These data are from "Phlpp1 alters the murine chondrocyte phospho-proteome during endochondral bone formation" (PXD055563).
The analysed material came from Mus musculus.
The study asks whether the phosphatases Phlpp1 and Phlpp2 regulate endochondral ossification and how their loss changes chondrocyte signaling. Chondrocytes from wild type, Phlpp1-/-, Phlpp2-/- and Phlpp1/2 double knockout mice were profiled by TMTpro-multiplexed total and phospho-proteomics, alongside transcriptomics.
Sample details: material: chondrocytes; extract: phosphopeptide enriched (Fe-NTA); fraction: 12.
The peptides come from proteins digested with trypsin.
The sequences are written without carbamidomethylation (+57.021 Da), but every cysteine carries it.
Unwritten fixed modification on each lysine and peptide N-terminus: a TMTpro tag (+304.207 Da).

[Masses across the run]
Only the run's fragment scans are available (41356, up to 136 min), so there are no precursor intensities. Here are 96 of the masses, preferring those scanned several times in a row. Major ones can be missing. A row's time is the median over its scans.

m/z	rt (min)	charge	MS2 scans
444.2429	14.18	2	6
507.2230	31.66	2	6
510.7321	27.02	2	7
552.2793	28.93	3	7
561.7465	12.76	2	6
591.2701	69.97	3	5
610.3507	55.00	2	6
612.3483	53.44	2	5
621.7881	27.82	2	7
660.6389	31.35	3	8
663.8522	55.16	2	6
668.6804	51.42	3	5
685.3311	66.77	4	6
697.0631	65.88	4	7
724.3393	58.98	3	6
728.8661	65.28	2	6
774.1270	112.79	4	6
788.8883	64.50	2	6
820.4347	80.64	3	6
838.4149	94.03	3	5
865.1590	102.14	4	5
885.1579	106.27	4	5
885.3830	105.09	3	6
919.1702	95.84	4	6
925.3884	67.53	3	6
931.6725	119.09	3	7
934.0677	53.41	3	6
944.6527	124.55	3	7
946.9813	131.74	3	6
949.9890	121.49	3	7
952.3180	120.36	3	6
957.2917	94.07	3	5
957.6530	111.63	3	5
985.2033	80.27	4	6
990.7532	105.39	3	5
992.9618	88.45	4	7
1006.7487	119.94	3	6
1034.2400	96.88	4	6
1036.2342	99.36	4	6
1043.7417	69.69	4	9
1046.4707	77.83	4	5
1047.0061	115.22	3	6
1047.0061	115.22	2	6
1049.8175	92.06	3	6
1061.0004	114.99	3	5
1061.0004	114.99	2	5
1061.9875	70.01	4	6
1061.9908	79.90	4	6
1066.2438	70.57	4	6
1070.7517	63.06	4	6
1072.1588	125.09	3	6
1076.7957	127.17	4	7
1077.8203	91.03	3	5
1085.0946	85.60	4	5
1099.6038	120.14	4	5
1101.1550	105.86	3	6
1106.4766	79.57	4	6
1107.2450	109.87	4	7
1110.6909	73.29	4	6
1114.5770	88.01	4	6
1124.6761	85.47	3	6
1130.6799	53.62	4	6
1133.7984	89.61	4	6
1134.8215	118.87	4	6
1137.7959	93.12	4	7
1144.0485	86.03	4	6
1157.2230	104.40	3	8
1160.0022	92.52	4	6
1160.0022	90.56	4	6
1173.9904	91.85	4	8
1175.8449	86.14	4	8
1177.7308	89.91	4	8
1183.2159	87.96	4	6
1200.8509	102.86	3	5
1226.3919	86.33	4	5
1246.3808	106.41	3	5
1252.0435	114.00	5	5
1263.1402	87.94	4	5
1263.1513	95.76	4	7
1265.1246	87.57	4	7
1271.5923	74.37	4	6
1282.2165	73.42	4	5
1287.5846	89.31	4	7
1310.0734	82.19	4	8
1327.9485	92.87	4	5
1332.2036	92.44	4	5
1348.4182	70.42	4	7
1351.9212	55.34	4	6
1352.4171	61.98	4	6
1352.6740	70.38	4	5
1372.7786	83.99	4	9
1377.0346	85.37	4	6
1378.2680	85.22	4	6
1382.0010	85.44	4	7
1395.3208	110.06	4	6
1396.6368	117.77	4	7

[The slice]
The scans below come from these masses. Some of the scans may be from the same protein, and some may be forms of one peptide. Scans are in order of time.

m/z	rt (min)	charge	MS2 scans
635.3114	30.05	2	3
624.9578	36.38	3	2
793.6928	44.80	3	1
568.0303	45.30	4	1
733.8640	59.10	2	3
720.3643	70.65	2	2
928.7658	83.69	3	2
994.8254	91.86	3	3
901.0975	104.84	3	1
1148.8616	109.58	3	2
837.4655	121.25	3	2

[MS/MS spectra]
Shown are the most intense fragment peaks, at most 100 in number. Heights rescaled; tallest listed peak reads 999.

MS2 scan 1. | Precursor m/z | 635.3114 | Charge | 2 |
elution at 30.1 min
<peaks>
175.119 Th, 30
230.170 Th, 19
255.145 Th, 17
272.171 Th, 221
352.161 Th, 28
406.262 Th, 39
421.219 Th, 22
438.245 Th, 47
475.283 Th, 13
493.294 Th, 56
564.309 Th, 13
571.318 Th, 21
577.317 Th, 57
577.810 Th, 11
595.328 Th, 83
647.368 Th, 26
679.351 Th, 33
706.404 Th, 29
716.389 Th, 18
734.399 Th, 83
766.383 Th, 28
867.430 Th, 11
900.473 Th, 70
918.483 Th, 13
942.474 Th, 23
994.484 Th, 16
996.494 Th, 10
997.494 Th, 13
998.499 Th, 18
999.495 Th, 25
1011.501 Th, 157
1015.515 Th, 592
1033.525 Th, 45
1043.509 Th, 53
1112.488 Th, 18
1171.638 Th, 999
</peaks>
Fragment annotation:
175.119: y1 +R
272.171: y2 +P
406.262: b1 +T
493.294: b2 +S
647.368: b4 +PG
734.399: b5 +S
255.145: y2-NH3
438.245: y4-H3PO4
679.351: y7-H3PO4
766.383: y8-H3PO4
475.283: b2-H2O
716.389: b5-H2O
900.473: b7-H3PO4
706.404: a5
Possible peptides:
1. TSPGSPS[Phospho]PR (0.99)

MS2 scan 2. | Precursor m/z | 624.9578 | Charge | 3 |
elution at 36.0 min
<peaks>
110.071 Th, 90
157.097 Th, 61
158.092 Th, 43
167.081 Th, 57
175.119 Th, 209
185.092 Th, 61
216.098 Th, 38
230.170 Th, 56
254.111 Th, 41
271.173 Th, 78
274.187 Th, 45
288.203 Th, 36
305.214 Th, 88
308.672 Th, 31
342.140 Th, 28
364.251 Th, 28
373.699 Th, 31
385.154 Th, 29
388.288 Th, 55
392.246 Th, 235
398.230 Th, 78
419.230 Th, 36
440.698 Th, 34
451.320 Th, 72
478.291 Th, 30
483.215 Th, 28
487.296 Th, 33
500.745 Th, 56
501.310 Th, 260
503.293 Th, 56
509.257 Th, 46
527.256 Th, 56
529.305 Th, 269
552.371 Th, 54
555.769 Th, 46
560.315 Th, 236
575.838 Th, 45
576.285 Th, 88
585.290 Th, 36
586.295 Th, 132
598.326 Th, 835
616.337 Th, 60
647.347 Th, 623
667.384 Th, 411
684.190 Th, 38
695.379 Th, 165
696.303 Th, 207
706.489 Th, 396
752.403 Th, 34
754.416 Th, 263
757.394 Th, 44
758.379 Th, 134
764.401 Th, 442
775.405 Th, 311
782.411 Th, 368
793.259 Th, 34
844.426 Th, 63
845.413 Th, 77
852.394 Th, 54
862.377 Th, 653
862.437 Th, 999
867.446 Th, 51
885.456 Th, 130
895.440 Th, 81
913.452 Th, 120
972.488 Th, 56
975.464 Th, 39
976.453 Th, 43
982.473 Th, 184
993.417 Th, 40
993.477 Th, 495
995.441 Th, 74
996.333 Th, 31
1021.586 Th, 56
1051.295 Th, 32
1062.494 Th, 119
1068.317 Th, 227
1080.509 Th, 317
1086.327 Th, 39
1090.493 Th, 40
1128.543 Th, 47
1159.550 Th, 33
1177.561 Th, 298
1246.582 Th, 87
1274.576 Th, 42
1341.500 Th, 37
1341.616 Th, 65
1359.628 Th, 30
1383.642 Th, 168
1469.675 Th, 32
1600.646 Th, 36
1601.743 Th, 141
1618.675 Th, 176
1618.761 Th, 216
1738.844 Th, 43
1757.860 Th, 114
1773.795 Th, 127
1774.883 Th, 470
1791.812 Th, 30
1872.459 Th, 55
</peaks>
Fragment annotation:
175.119: y1 +R
288.203: y2 +L
503.293: y4 +SQ
560.315: y5 +G
647.347: y6 +S
775.405: y7 +Q
862.437: y8 +S
993.477: y9 +M
1080.509: y10 +S
1177.561: y11 +P
392.246: b1 +S
529.305: b2 +H
696.303: b3 +S[Phospho]
440.698: b5²⁺ +PS
158.092: y1-NH3
271.173: y2-NH3
757.394: y7-H2O
758.379: y7-NH3
844.426: y8-H2O
845.413: y8-NH3
975.464: y9-H2O
976.453: y9-NH3
1062.494: y10-H2O
1159.550: y11-H2O
1246.582: y12-H3PO4
1383.642: y13-H3PO4
598.326: b3-H3PO4
695.379: b4-H3PO4
782.411: b5-H3PO4
862.377: b5-H2O
913.452: b6-H3PO4
993.417: b6-H2O
500.745: b7-H3PO4²⁺
1128.543: b8-H3PO4
1359.628: b11-H3PO4
364.251: a1
501.310: a2
157.097: internal PS-CO
167.081: internal PS-H2O
185.092: internal PS
216.098: internal SQ
110.071: Imm-H
305.214: cleaved tag
Possible peptides:
1. SHS[Phospho]PSMSQSGSQLR (0.99)

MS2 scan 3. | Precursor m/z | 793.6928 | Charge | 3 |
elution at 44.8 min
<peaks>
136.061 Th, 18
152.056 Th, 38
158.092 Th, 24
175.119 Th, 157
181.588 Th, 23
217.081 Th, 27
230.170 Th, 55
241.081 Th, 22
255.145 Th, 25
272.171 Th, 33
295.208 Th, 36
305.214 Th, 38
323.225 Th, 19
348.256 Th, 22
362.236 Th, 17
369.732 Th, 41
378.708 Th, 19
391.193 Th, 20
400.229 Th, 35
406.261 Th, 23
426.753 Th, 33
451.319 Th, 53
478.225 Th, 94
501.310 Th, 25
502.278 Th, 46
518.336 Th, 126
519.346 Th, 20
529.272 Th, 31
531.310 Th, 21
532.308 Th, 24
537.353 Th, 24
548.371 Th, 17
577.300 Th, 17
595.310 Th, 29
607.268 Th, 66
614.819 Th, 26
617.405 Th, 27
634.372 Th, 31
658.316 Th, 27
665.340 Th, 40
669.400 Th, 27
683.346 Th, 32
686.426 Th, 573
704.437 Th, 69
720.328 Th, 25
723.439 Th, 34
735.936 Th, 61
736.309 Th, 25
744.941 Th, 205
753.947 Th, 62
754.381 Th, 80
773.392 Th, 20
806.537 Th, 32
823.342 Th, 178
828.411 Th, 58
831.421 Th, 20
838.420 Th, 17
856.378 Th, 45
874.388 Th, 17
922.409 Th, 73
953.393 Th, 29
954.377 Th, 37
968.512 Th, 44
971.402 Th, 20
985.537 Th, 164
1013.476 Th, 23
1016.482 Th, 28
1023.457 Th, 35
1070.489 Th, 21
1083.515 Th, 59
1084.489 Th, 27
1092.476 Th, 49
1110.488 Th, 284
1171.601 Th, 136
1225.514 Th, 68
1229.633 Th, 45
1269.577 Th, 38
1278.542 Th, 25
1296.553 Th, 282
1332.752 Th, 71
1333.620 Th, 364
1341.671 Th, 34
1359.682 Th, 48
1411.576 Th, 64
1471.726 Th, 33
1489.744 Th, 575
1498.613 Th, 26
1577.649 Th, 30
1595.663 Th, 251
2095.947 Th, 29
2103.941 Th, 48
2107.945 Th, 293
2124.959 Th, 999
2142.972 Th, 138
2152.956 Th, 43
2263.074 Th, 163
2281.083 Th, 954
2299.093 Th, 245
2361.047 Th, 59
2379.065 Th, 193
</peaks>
Fragment annotation:
175.119: y1 +R
391.193: y3 +SE
478.225: y4 +S
607.268: y5 +E
736.309: y6 +E
823.342: y7 +S
922.409: y8 +V
1023.457: y9 +T
1110.488: y10 +S
1225.514: y11 +D
1296.553: y12 +A
1411.576: y13 +D
1498.613: y14 +S
1595.663: y15 +P
362.236: b1 +G
518.336: b2 +R
617.405: b3 +V
1083.515: b7
1269.577: b9 +AD
158.092: y1-NH3
1092.476: y10-H2O
1278.542: y12-H2O
1577.649: y15-H2O
501.310: b2-NH3
686.426: b4-H3PO4
985.537: b7-H3PO4
1171.601: b9-H3PO4
1359.682: b11-H3PO4
720.328: b11-H2O²⁺
773.392: b13-H3PO4²⁺
2379.065: precursor
305.214: cleaved tag
Possible peptides:
1. GRVS[Phospho]PSDADSTVSEESSER (0.95)
2. GRVSPS[Phospho]DADSTVSEESSER (0.05)

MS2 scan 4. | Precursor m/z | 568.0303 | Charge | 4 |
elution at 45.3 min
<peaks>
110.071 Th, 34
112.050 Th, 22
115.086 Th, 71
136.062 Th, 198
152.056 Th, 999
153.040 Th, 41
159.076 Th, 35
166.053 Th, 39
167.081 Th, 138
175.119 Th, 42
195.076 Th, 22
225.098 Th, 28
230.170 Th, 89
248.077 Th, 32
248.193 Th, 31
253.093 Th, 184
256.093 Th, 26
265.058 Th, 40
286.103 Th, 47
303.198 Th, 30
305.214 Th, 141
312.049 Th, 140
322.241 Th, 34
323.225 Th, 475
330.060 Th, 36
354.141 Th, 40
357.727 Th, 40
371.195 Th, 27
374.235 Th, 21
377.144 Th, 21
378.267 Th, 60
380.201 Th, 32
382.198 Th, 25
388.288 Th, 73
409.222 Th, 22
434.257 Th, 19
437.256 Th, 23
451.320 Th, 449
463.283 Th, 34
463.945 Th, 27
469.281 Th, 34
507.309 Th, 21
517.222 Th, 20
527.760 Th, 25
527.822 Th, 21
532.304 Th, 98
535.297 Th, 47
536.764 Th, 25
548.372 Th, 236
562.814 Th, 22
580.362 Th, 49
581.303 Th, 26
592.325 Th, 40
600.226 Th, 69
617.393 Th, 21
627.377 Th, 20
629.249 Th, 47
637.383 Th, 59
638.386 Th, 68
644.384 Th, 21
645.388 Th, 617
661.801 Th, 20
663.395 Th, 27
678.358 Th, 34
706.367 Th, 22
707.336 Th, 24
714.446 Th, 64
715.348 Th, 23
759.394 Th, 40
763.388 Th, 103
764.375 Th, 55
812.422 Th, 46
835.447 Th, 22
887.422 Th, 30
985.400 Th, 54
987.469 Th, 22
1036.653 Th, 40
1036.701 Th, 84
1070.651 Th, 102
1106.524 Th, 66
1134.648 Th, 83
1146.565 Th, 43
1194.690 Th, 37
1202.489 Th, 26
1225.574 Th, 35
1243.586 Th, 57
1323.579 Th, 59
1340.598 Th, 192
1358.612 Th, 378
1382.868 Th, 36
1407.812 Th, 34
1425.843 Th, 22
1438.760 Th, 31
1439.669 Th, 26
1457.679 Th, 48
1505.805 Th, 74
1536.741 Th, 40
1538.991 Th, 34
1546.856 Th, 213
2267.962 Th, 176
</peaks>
Fragment annotation:
451.320: y1 +K
548.372: y2 +P
812.422: y4 +PS[Phospho]
707.336: y10²⁺
759.394: b4
380.201: b4²⁺
536.764: b7²⁺ +PSE
1243.586: b9 +NG
1358.612: b10 +D
1457.679: b11 +V
617.393: y3-H3PO4
714.446: y4-H3PO4
357.727: y4-H3PO4²⁺
371.195: b4-H2O²⁺
527.760: b7-H2O²⁺
1225.574: b9-H2O
1340.598: b10-H2O
1439.669: b11-H2O
600.226: internal PSENGD
110.071: Imm-H
305.214: cleaved tag
Possible peptides:
1. DHTTPSENGDVPS[Phospho]PK (0.99)

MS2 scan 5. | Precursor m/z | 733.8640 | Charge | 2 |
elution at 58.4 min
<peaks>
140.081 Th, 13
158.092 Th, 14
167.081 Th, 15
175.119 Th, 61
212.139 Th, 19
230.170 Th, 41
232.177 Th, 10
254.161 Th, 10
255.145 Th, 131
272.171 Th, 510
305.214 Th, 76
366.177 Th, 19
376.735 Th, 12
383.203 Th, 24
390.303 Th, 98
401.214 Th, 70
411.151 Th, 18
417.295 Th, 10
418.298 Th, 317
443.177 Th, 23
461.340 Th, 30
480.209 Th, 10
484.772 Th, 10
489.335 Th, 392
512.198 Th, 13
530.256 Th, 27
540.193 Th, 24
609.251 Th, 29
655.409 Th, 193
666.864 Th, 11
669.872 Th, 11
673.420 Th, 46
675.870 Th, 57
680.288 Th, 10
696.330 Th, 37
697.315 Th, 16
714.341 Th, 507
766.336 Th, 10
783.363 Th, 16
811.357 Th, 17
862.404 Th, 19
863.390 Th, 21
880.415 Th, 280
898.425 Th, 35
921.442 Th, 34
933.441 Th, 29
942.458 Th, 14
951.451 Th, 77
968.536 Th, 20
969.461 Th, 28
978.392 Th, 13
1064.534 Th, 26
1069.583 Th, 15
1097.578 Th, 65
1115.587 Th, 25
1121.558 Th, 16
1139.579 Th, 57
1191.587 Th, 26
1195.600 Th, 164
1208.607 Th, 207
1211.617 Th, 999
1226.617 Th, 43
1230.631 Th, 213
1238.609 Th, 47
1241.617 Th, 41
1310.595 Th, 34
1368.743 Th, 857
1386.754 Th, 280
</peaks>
Fragment annotation:
175.119: y1 +R
272.171: y2 +P
401.214: y3 +E
530.256: y4 +E
714.341: y6 +PS
978.392: y8 +PS[Phospho]
418.298: b1 +L
489.335: b2 +A
158.092: y1-NH3
254.161: y2-H2O
255.145: y2-NH3
383.203: y3-H2O
696.330: y6-H2O
697.315: y6-NH3
783.363: y7-H3PO4
880.415: y8-H3PO4
951.451: y9-H3PO4
655.409: b4-H3PO4
968.536: b7-H3PO4
1097.578: b8-H3PO4
390.303: a1
461.340: a2
443.177: internal PSEE
305.214: cleaved tag
Possible peptides:
1. LAPS[Phospho]PSEEPR (0.99)

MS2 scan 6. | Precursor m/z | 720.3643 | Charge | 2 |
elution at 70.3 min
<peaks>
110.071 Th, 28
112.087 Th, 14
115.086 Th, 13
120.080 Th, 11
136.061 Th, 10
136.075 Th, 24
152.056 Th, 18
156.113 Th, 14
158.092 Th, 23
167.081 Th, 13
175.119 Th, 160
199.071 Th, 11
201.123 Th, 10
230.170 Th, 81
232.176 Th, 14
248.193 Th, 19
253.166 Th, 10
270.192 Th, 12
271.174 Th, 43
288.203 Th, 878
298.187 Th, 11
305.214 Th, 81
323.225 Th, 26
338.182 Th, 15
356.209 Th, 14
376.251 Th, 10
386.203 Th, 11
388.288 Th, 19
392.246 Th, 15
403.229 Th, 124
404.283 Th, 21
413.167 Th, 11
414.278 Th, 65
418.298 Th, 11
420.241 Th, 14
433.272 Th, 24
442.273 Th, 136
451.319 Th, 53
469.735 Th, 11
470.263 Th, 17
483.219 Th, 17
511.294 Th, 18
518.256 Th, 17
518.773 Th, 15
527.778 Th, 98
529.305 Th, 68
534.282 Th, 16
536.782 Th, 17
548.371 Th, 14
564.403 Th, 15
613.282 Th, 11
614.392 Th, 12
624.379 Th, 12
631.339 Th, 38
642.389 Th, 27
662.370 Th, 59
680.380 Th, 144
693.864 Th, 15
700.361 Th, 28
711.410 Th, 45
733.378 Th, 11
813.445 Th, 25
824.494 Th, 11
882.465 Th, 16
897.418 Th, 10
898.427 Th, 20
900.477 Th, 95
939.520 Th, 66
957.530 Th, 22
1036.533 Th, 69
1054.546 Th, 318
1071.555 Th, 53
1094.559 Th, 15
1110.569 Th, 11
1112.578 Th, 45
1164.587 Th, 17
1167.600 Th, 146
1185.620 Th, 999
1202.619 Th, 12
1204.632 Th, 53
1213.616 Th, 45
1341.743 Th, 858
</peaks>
Fragment annotation:
175.119: y1 +R
288.203: y2 +I
403.229: y3 +D
518.256: y4 +D
631.339: y5 +L
442.273: b1 +H
529.305: b2 +S
642.389: b3 +L
158.092: y1-NH3
270.192: y2-H2O
271.174: y2-NH3
386.203: y3-NH3
700.361: y6-H3PO4
813.445: y7-H3PO4
900.477: y8-H3PO4
511.294: b2-H2O
624.379: b3-H2O
711.410: b4-H3PO4
356.209: b4-H3PO4²⁺
824.494: b5-H3PO4
939.520: b6-H3PO4
470.263: b6-H3PO4²⁺
1054.546: b7-H3PO4
527.778: b7-H3PO4²⁺
414.278: a1
614.392: a3
201.123: internal SL
110.071: Imm-H
112.087: Imm-R-NH3
305.214: cleaved tag
Possible peptides:
1. HSLS[Phospho]LDDIR (0.99)

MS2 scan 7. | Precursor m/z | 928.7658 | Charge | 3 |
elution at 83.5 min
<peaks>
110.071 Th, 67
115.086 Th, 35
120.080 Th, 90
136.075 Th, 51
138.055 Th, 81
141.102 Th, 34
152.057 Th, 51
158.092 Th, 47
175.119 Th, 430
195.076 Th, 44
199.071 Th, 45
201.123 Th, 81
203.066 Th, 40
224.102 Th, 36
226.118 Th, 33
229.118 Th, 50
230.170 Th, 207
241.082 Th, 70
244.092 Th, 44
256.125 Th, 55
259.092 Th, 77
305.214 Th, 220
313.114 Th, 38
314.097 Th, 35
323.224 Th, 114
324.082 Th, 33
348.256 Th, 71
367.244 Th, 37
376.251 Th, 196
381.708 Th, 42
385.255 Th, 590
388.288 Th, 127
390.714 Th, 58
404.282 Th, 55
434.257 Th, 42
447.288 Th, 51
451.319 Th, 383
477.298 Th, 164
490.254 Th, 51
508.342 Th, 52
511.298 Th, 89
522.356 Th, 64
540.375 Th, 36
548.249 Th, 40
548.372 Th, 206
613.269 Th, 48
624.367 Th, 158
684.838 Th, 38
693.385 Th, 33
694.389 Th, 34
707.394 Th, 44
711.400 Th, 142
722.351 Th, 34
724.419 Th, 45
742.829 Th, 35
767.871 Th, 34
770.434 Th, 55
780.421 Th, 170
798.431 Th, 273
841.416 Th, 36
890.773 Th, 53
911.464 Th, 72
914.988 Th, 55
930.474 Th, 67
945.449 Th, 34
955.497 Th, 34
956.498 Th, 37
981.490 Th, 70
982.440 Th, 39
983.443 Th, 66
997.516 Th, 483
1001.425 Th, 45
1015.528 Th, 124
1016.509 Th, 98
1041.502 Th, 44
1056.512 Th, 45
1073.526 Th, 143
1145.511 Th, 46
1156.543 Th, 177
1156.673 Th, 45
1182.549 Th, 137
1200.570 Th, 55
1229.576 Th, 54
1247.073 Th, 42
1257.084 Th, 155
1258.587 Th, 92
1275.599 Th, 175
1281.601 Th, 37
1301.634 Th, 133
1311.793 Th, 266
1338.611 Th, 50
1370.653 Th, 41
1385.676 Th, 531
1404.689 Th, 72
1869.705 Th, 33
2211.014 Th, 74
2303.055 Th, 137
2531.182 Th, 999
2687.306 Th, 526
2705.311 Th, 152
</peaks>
Fragment annotation:
175.119: y1 +R
385.255: y3 +PL
548.249: y10²⁺
376.251: b1 +A
477.298: b2 +T
624.367: b3 +F
711.400: b4 +S
798.431: b5 +S
1016.509: b7 +MS
1073.526: b8 +G
1301.634: b10 +LD
158.092: y1-NH3
367.244: y3-H2O
511.298: y5-H3PO4
724.419: y7-H3PO4
997.516: y10-H3PO4
1385.676: y14-H3PO4
693.385: b4-H2O
780.421: b5-H2O
911.464: b6-H2O
1370.653: b11-H2O
348.256: a1
770.434: a5
244.092: internal GEG
120.080: Imm-F
305.214: cleaved tag
Possible peptides:
1. ATFSSMSGLDSVSDSGEGRGS[Phospho]PLR (0.99)

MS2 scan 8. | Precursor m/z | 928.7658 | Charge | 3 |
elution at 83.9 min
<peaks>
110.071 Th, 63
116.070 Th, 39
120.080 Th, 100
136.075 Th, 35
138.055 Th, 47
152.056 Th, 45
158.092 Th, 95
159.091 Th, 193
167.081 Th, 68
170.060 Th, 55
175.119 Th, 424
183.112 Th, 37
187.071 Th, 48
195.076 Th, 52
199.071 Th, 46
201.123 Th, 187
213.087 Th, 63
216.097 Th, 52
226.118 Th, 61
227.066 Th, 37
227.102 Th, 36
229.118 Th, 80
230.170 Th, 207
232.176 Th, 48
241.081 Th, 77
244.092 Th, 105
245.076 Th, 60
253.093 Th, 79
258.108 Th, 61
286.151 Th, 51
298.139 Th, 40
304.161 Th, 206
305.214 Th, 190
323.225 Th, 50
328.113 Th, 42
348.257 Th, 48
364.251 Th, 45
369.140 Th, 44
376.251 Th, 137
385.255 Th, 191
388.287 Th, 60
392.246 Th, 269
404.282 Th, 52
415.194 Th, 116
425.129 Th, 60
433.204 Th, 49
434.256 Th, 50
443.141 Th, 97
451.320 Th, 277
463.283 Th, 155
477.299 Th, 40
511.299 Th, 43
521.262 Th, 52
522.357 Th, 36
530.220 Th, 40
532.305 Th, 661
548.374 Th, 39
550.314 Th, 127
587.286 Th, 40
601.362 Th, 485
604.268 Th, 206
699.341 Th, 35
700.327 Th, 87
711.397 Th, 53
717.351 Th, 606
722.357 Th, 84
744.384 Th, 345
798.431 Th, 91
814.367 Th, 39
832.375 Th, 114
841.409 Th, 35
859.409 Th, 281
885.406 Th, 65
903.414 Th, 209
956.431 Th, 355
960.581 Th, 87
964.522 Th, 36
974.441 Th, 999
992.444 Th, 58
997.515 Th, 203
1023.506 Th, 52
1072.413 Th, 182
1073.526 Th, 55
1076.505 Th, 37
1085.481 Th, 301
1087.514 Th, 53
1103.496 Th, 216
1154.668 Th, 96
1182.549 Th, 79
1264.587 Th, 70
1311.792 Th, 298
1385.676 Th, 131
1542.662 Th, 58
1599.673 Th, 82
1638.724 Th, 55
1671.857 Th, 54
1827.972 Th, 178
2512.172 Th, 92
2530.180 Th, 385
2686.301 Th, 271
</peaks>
The same precursor as scan 7 and at about the same time. Shared peaks include that scan's b1, b2, b4, b5, b8, y1 and y3.
Fragment annotation:
175.119: y1 +R
385.255: y3 +PL
376.251: b1 +A
477.299: b2 +T
711.397: b4 +FS
798.431: b5 +S
1073.526: b8 +MSG
158.092: y1-NH3
511.299: y5-H3PO4
997.515: y10-H3PO4
1385.676: y14-H3PO4
2512.172: b23-H3PO4
348.257: a1
120.080: Imm-F
305.214: cleaved tag
Possible peptides:
1. ATFSSMSGLDSVSDSGEGRGS[Phospho]PLR (0.85)

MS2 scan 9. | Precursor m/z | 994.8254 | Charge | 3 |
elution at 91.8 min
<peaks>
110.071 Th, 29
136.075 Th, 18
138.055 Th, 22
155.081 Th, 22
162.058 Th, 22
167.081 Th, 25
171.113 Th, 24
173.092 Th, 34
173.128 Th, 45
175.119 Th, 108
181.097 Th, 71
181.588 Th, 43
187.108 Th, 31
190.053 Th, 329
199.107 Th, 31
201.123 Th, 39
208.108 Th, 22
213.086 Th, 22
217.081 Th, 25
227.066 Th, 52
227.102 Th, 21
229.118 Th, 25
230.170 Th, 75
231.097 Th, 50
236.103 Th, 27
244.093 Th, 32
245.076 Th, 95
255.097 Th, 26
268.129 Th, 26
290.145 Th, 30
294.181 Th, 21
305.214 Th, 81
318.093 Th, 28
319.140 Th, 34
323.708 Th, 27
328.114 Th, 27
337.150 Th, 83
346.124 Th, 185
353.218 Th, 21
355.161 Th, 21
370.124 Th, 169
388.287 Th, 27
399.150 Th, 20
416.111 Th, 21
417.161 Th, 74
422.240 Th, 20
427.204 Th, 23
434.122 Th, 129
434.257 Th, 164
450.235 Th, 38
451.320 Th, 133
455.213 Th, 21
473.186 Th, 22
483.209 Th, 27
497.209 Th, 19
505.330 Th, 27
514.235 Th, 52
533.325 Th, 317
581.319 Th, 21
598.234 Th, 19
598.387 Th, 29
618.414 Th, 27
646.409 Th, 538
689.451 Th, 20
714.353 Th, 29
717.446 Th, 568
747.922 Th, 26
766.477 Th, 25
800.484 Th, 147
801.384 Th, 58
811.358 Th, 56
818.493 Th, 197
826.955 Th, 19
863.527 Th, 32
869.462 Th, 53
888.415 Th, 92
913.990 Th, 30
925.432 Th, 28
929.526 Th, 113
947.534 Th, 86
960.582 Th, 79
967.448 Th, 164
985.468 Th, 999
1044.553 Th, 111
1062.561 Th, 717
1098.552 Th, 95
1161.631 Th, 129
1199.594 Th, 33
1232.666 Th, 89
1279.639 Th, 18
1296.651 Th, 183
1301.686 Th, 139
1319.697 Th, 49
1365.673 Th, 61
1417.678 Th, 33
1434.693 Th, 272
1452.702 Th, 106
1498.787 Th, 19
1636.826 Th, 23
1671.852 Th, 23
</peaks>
Fragment annotation:
175.119: y1 +R
290.145: y2 +D
427.204: y3 +H
514.235: y4 +S
714.353: y6 +SL
801.384: y7 +S
888.415: y8 +S
985.468: y9 +P
1098.552: y10 +L
1199.594: y11 +T
1296.651: y12 +P
434.257: b1 +E
533.325: b2 +V
646.409: b3 +I
717.446: b4 +A
818.493: b5 +T
947.534: b6 +E
1062.561: b7 +D
1161.631: b8 +V
1232.666: b9 +A
1319.697: b10 +S
497.209: y4-NH3
967.448: y9-H2O
1365.673: y13-H3PO4
1452.702: y14-H3PO4
800.484: b5-H2O
929.526: b6-H2O
1044.553: b7-H2O
1301.686: b10-H2O
505.330: a2
618.414: a3
689.451: a4
155.081: internal AT-H2O
171.113: internal VA
173.092: internal AT
173.128: internal SL-CO
181.097: internal PT-H2O
199.107: internal PT
201.123: internal SL
213.086: internal TE-H2O
217.081: internal ED-CO
227.066: internal ED-H2O
231.097: internal TE
245.076: internal ED
328.114: internal TED-H2O
346.124: internal TED
417.161: internal ATED
110.071: Imm-H
305.214: cleaved tag
Possible peptides:
1. EVIATEDVASLSS[Phospho]PTLPSSSLSHDR (0.90)
2. EVIATEDVASLS[Phospho]SPTLPSSSLSHDR (0.05)

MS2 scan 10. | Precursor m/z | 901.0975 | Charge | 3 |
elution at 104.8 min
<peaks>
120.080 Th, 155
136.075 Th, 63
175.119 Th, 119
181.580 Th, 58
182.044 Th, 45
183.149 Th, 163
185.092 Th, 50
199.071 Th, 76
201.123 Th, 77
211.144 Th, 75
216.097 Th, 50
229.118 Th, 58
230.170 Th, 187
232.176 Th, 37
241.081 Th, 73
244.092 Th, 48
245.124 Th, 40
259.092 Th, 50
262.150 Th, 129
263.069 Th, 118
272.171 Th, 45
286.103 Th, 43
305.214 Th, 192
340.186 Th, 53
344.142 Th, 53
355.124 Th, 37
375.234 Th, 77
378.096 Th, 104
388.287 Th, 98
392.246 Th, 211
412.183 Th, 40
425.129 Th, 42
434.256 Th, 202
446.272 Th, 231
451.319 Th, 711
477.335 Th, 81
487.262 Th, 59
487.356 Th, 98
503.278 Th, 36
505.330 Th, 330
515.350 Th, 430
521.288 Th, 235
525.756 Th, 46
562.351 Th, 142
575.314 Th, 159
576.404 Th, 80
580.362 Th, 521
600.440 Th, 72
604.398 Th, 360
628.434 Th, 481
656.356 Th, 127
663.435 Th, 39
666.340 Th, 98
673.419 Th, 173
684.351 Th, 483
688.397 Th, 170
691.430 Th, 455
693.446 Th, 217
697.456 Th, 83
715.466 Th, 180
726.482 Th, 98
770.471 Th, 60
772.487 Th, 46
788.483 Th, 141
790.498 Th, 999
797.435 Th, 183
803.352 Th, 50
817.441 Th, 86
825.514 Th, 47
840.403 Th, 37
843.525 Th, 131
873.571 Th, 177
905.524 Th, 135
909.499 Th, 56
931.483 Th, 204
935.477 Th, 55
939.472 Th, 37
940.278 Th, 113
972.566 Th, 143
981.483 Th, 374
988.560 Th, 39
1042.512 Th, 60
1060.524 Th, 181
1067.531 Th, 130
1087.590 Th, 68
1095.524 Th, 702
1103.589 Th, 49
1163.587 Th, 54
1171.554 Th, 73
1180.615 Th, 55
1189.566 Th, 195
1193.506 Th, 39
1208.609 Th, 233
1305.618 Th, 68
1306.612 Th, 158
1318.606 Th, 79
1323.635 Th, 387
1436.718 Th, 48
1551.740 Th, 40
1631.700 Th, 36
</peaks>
Fragment annotation:
451.319: y1 +K
580.362: y2 +E
693.446: y3 +L
790.498: y4 +P
905.524: y5 +D
434.256: b1 +E
521.288: b2 +S
684.351: b3 +Y
797.435: b4 +I
1193.506: b7 +S[Phospho]DN
562.351: y2-H2O
772.487: y4-H2O
988.560: y6-CH4SO
1103.589: y7-CH4SO
503.278: b2-H2O
666.340: b3-H2O
981.483: b6-H3PO4
1095.524: b7-H3PO4
1208.609: b8-H3PO4
1323.635: b9-H3PO4
1436.718: b10-H3PO4
1551.740: b11-H3PO4
1631.700: b11-H2O
656.356: a3
183.149: internal PL-CO
201.123: internal LD-CO
211.144: internal PL
229.118: internal LD
263.069: internal DM[Oxidation]
340.186: internal PLE
344.142: internal DLD
378.096: internal DM[Oxidation]D
136.075: Imm-Y
305.214: cleaved tag
Possible peptides:
1. ESYIS[Phospho]DNLDLDM[Oxidation]DPLEK (0.99)

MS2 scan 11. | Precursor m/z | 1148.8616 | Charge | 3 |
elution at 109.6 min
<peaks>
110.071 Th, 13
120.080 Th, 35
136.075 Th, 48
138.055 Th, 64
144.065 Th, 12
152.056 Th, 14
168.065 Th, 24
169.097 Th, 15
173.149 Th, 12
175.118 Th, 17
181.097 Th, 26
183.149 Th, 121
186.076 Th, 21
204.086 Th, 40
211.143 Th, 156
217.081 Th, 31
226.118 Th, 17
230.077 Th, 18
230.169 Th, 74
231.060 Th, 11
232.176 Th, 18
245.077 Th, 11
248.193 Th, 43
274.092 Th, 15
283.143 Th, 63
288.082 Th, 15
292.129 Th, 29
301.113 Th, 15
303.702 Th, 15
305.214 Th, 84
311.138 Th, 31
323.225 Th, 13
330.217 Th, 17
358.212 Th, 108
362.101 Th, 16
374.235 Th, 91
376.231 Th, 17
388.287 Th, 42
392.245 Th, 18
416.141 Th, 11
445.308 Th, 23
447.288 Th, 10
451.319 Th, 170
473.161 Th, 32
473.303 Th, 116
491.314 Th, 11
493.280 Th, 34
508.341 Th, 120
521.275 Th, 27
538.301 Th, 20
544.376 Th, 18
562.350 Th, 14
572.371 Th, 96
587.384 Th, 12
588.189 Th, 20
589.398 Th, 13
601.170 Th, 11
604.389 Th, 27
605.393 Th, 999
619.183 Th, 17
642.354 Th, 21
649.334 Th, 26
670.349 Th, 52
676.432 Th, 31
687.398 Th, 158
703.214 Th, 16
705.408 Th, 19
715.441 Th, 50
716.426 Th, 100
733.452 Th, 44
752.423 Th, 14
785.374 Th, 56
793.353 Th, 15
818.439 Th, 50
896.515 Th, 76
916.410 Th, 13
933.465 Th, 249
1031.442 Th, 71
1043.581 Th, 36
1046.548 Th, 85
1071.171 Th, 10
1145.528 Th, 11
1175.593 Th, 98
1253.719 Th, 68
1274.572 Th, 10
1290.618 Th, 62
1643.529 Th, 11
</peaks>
Fragment annotation:
451.319: y1 +K
508.341: y2 +G
605.393: y3 +P
733.452: y4 +Q
896.515: y5 +Y
1043.581: y6 +F
1253.719: y8 +PL
670.349: b3 +S[Phospho]VV
785.374: b4 +D
916.410: b5 +M
1031.442: b6 +D
491.314: y2-NH3
587.384: y3-H2O
715.441: y4-H2O
716.426: y4-NH3
473.303: b2-H3PO4
572.371: b3-H3PO4
687.398: b4-H3PO4
818.439: b5-H3PO4
933.465: b6-H3PO4
1046.548: b7-H3PO4
1175.593: b8-H3PO4
1290.618: b9-H3PO4
642.354: a3
169.097: internal AP
183.149: internal PL-CO
211.143: internal PL
217.081: internal DT
226.118: internal QP
230.077: internal DN
231.060: internal DD
245.077: internal ED
283.143: internal FY-CO
288.082: internal DDG
292.129: internal YQ
301.113: internal DNA
311.138: internal FY
358.212: internal PLF
362.101: internal DMD
416.141: internal DDNA
521.275: internal PLFY
649.334: internal PLFYQ
120.080: Imm-F
136.075: Imm-Y
305.214: cleaved tag
Possible peptides:
1. S[Phospho]VVDMDLEDTDDGDDNAPLFYQPGK (0.99)

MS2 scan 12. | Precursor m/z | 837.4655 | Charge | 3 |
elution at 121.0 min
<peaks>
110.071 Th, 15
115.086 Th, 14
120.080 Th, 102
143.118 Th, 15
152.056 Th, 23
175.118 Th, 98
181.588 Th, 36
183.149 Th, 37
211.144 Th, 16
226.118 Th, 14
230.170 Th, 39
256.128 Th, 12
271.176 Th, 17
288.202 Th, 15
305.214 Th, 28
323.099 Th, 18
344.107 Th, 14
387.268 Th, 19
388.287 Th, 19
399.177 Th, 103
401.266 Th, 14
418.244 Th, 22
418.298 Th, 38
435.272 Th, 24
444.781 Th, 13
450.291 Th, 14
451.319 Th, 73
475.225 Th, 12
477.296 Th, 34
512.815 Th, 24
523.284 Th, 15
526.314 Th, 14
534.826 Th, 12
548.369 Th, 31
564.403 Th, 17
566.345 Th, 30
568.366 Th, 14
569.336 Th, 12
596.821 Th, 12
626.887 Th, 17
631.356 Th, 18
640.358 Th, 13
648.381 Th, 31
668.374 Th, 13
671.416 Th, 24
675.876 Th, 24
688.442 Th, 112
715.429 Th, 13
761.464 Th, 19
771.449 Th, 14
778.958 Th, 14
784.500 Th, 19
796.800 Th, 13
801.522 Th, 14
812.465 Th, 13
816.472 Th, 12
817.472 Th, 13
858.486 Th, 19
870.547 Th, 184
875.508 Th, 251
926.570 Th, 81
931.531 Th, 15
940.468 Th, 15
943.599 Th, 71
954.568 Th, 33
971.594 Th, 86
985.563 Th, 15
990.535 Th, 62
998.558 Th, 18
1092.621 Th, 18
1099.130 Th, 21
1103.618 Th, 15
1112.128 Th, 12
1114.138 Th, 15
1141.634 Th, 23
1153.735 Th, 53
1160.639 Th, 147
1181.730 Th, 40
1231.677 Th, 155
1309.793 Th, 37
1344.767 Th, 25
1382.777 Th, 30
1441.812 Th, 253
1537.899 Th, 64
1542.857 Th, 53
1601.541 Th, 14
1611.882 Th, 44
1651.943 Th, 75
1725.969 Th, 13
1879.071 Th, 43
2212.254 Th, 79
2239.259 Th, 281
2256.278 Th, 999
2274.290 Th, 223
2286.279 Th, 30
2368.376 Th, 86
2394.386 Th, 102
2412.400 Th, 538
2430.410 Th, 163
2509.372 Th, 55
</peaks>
Fragment annotation:
175.118: y1 +R
288.202: y2 +L
435.272: y3 +F
648.381: y5 +NV
761.464: y6 +I
875.508: y7 +N
990.535: y8 +D
1103.618: y9 +L
1160.639: y10 +G
1231.677: y11 +A
1344.767: y12 +I
1441.812: y13 +P
418.298: b1 +I
688.442: b3 +NR
801.522: b4 +L
401.266: b4²⁺
444.781: b5²⁺ +S
640.358: b8²⁺ +T[Phospho]PI
675.876: b9²⁺ +A
271.176: y2-NH3
418.244: y3-NH3
631.356: y5-NH3
858.486: y7-NH3
1611.882: y15-H3PO4
671.416: b3-NH3
784.500: b4-NH3
870.547: b5-H2O
971.594: b6-H3PO4
534.826: b7-H3PO4²⁺
1181.730: b8-H3PO4
626.887: b9-H3PO4²⁺
1309.793: b10-H3PO4
1537.899: b12-H3PO4
1651.943: b13-H3PO4
1879.071: b15-H3PO4
120.080: Imm-F
305.214: cleaved tag
Possible peptides:
1. INRLST[Phospho]PIAGLDNINVFLR (0.65)
2. INRLS[Phospho]TPIAGLDNINVFLR (0.35)

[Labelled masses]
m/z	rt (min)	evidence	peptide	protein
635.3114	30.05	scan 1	TSPGSPS[Phospho]PR	Lmo7
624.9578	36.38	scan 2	SHS[Phospho]PSMSQSGSQLR	Lmo7
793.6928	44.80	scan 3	GRVS[Phospho]PSDADSTVSEESSER (site uncertain)	Kiaa1549
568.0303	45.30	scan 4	DHTTPSENGDVPS[Phospho]PK	Kiaa1549
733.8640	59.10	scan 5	LAPS[Phospho]PSEEPR	Lmo7
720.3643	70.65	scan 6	HSLS[Phospho]LDDIR	Frmd6
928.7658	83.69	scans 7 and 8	ATFSSMSGLDSVSDSGEGRGS[Phospho]PLR	Lmo7
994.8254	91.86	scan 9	EVIATEDVASLSS[Phospho]PTLPSSSLSHDR (site uncertain)	Lmo7
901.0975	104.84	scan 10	ESYIS[Phospho]DNLDLDM[Oxidation]DPLEK	Frmd6
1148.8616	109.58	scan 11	S[Phospho]VVDMDLEDTDDGDDNAPLFYQPGK	Ubr5
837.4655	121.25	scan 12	INRLST[Phospho]PIAGLDNINVFLR (site uncertain)	Lmo7

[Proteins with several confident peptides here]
- Scans 1, 2, 5, 7, 8, 9 and 12: 6 peptides of LIM domain only 7 (Lmo7, E9PYF4). These scans cover residues 60-78, 819-828, 970-994, 1000-1023 and 1598-1620 of its 1699 residues.
- Scans 3 and 4: 2 peptides of UPF0606 protein KIAA1549 (Kiaa1549, Q68FD9). These scans cover residues 1372-1386 and 1398-1416 of its 1940 residues.
- Scans 6 and 10: 2 peptides of FERM domain-containing protein 6 (Frmd6, Q8C0V9). These scans cover residues 348-364 and 541-549 of its 622 residues.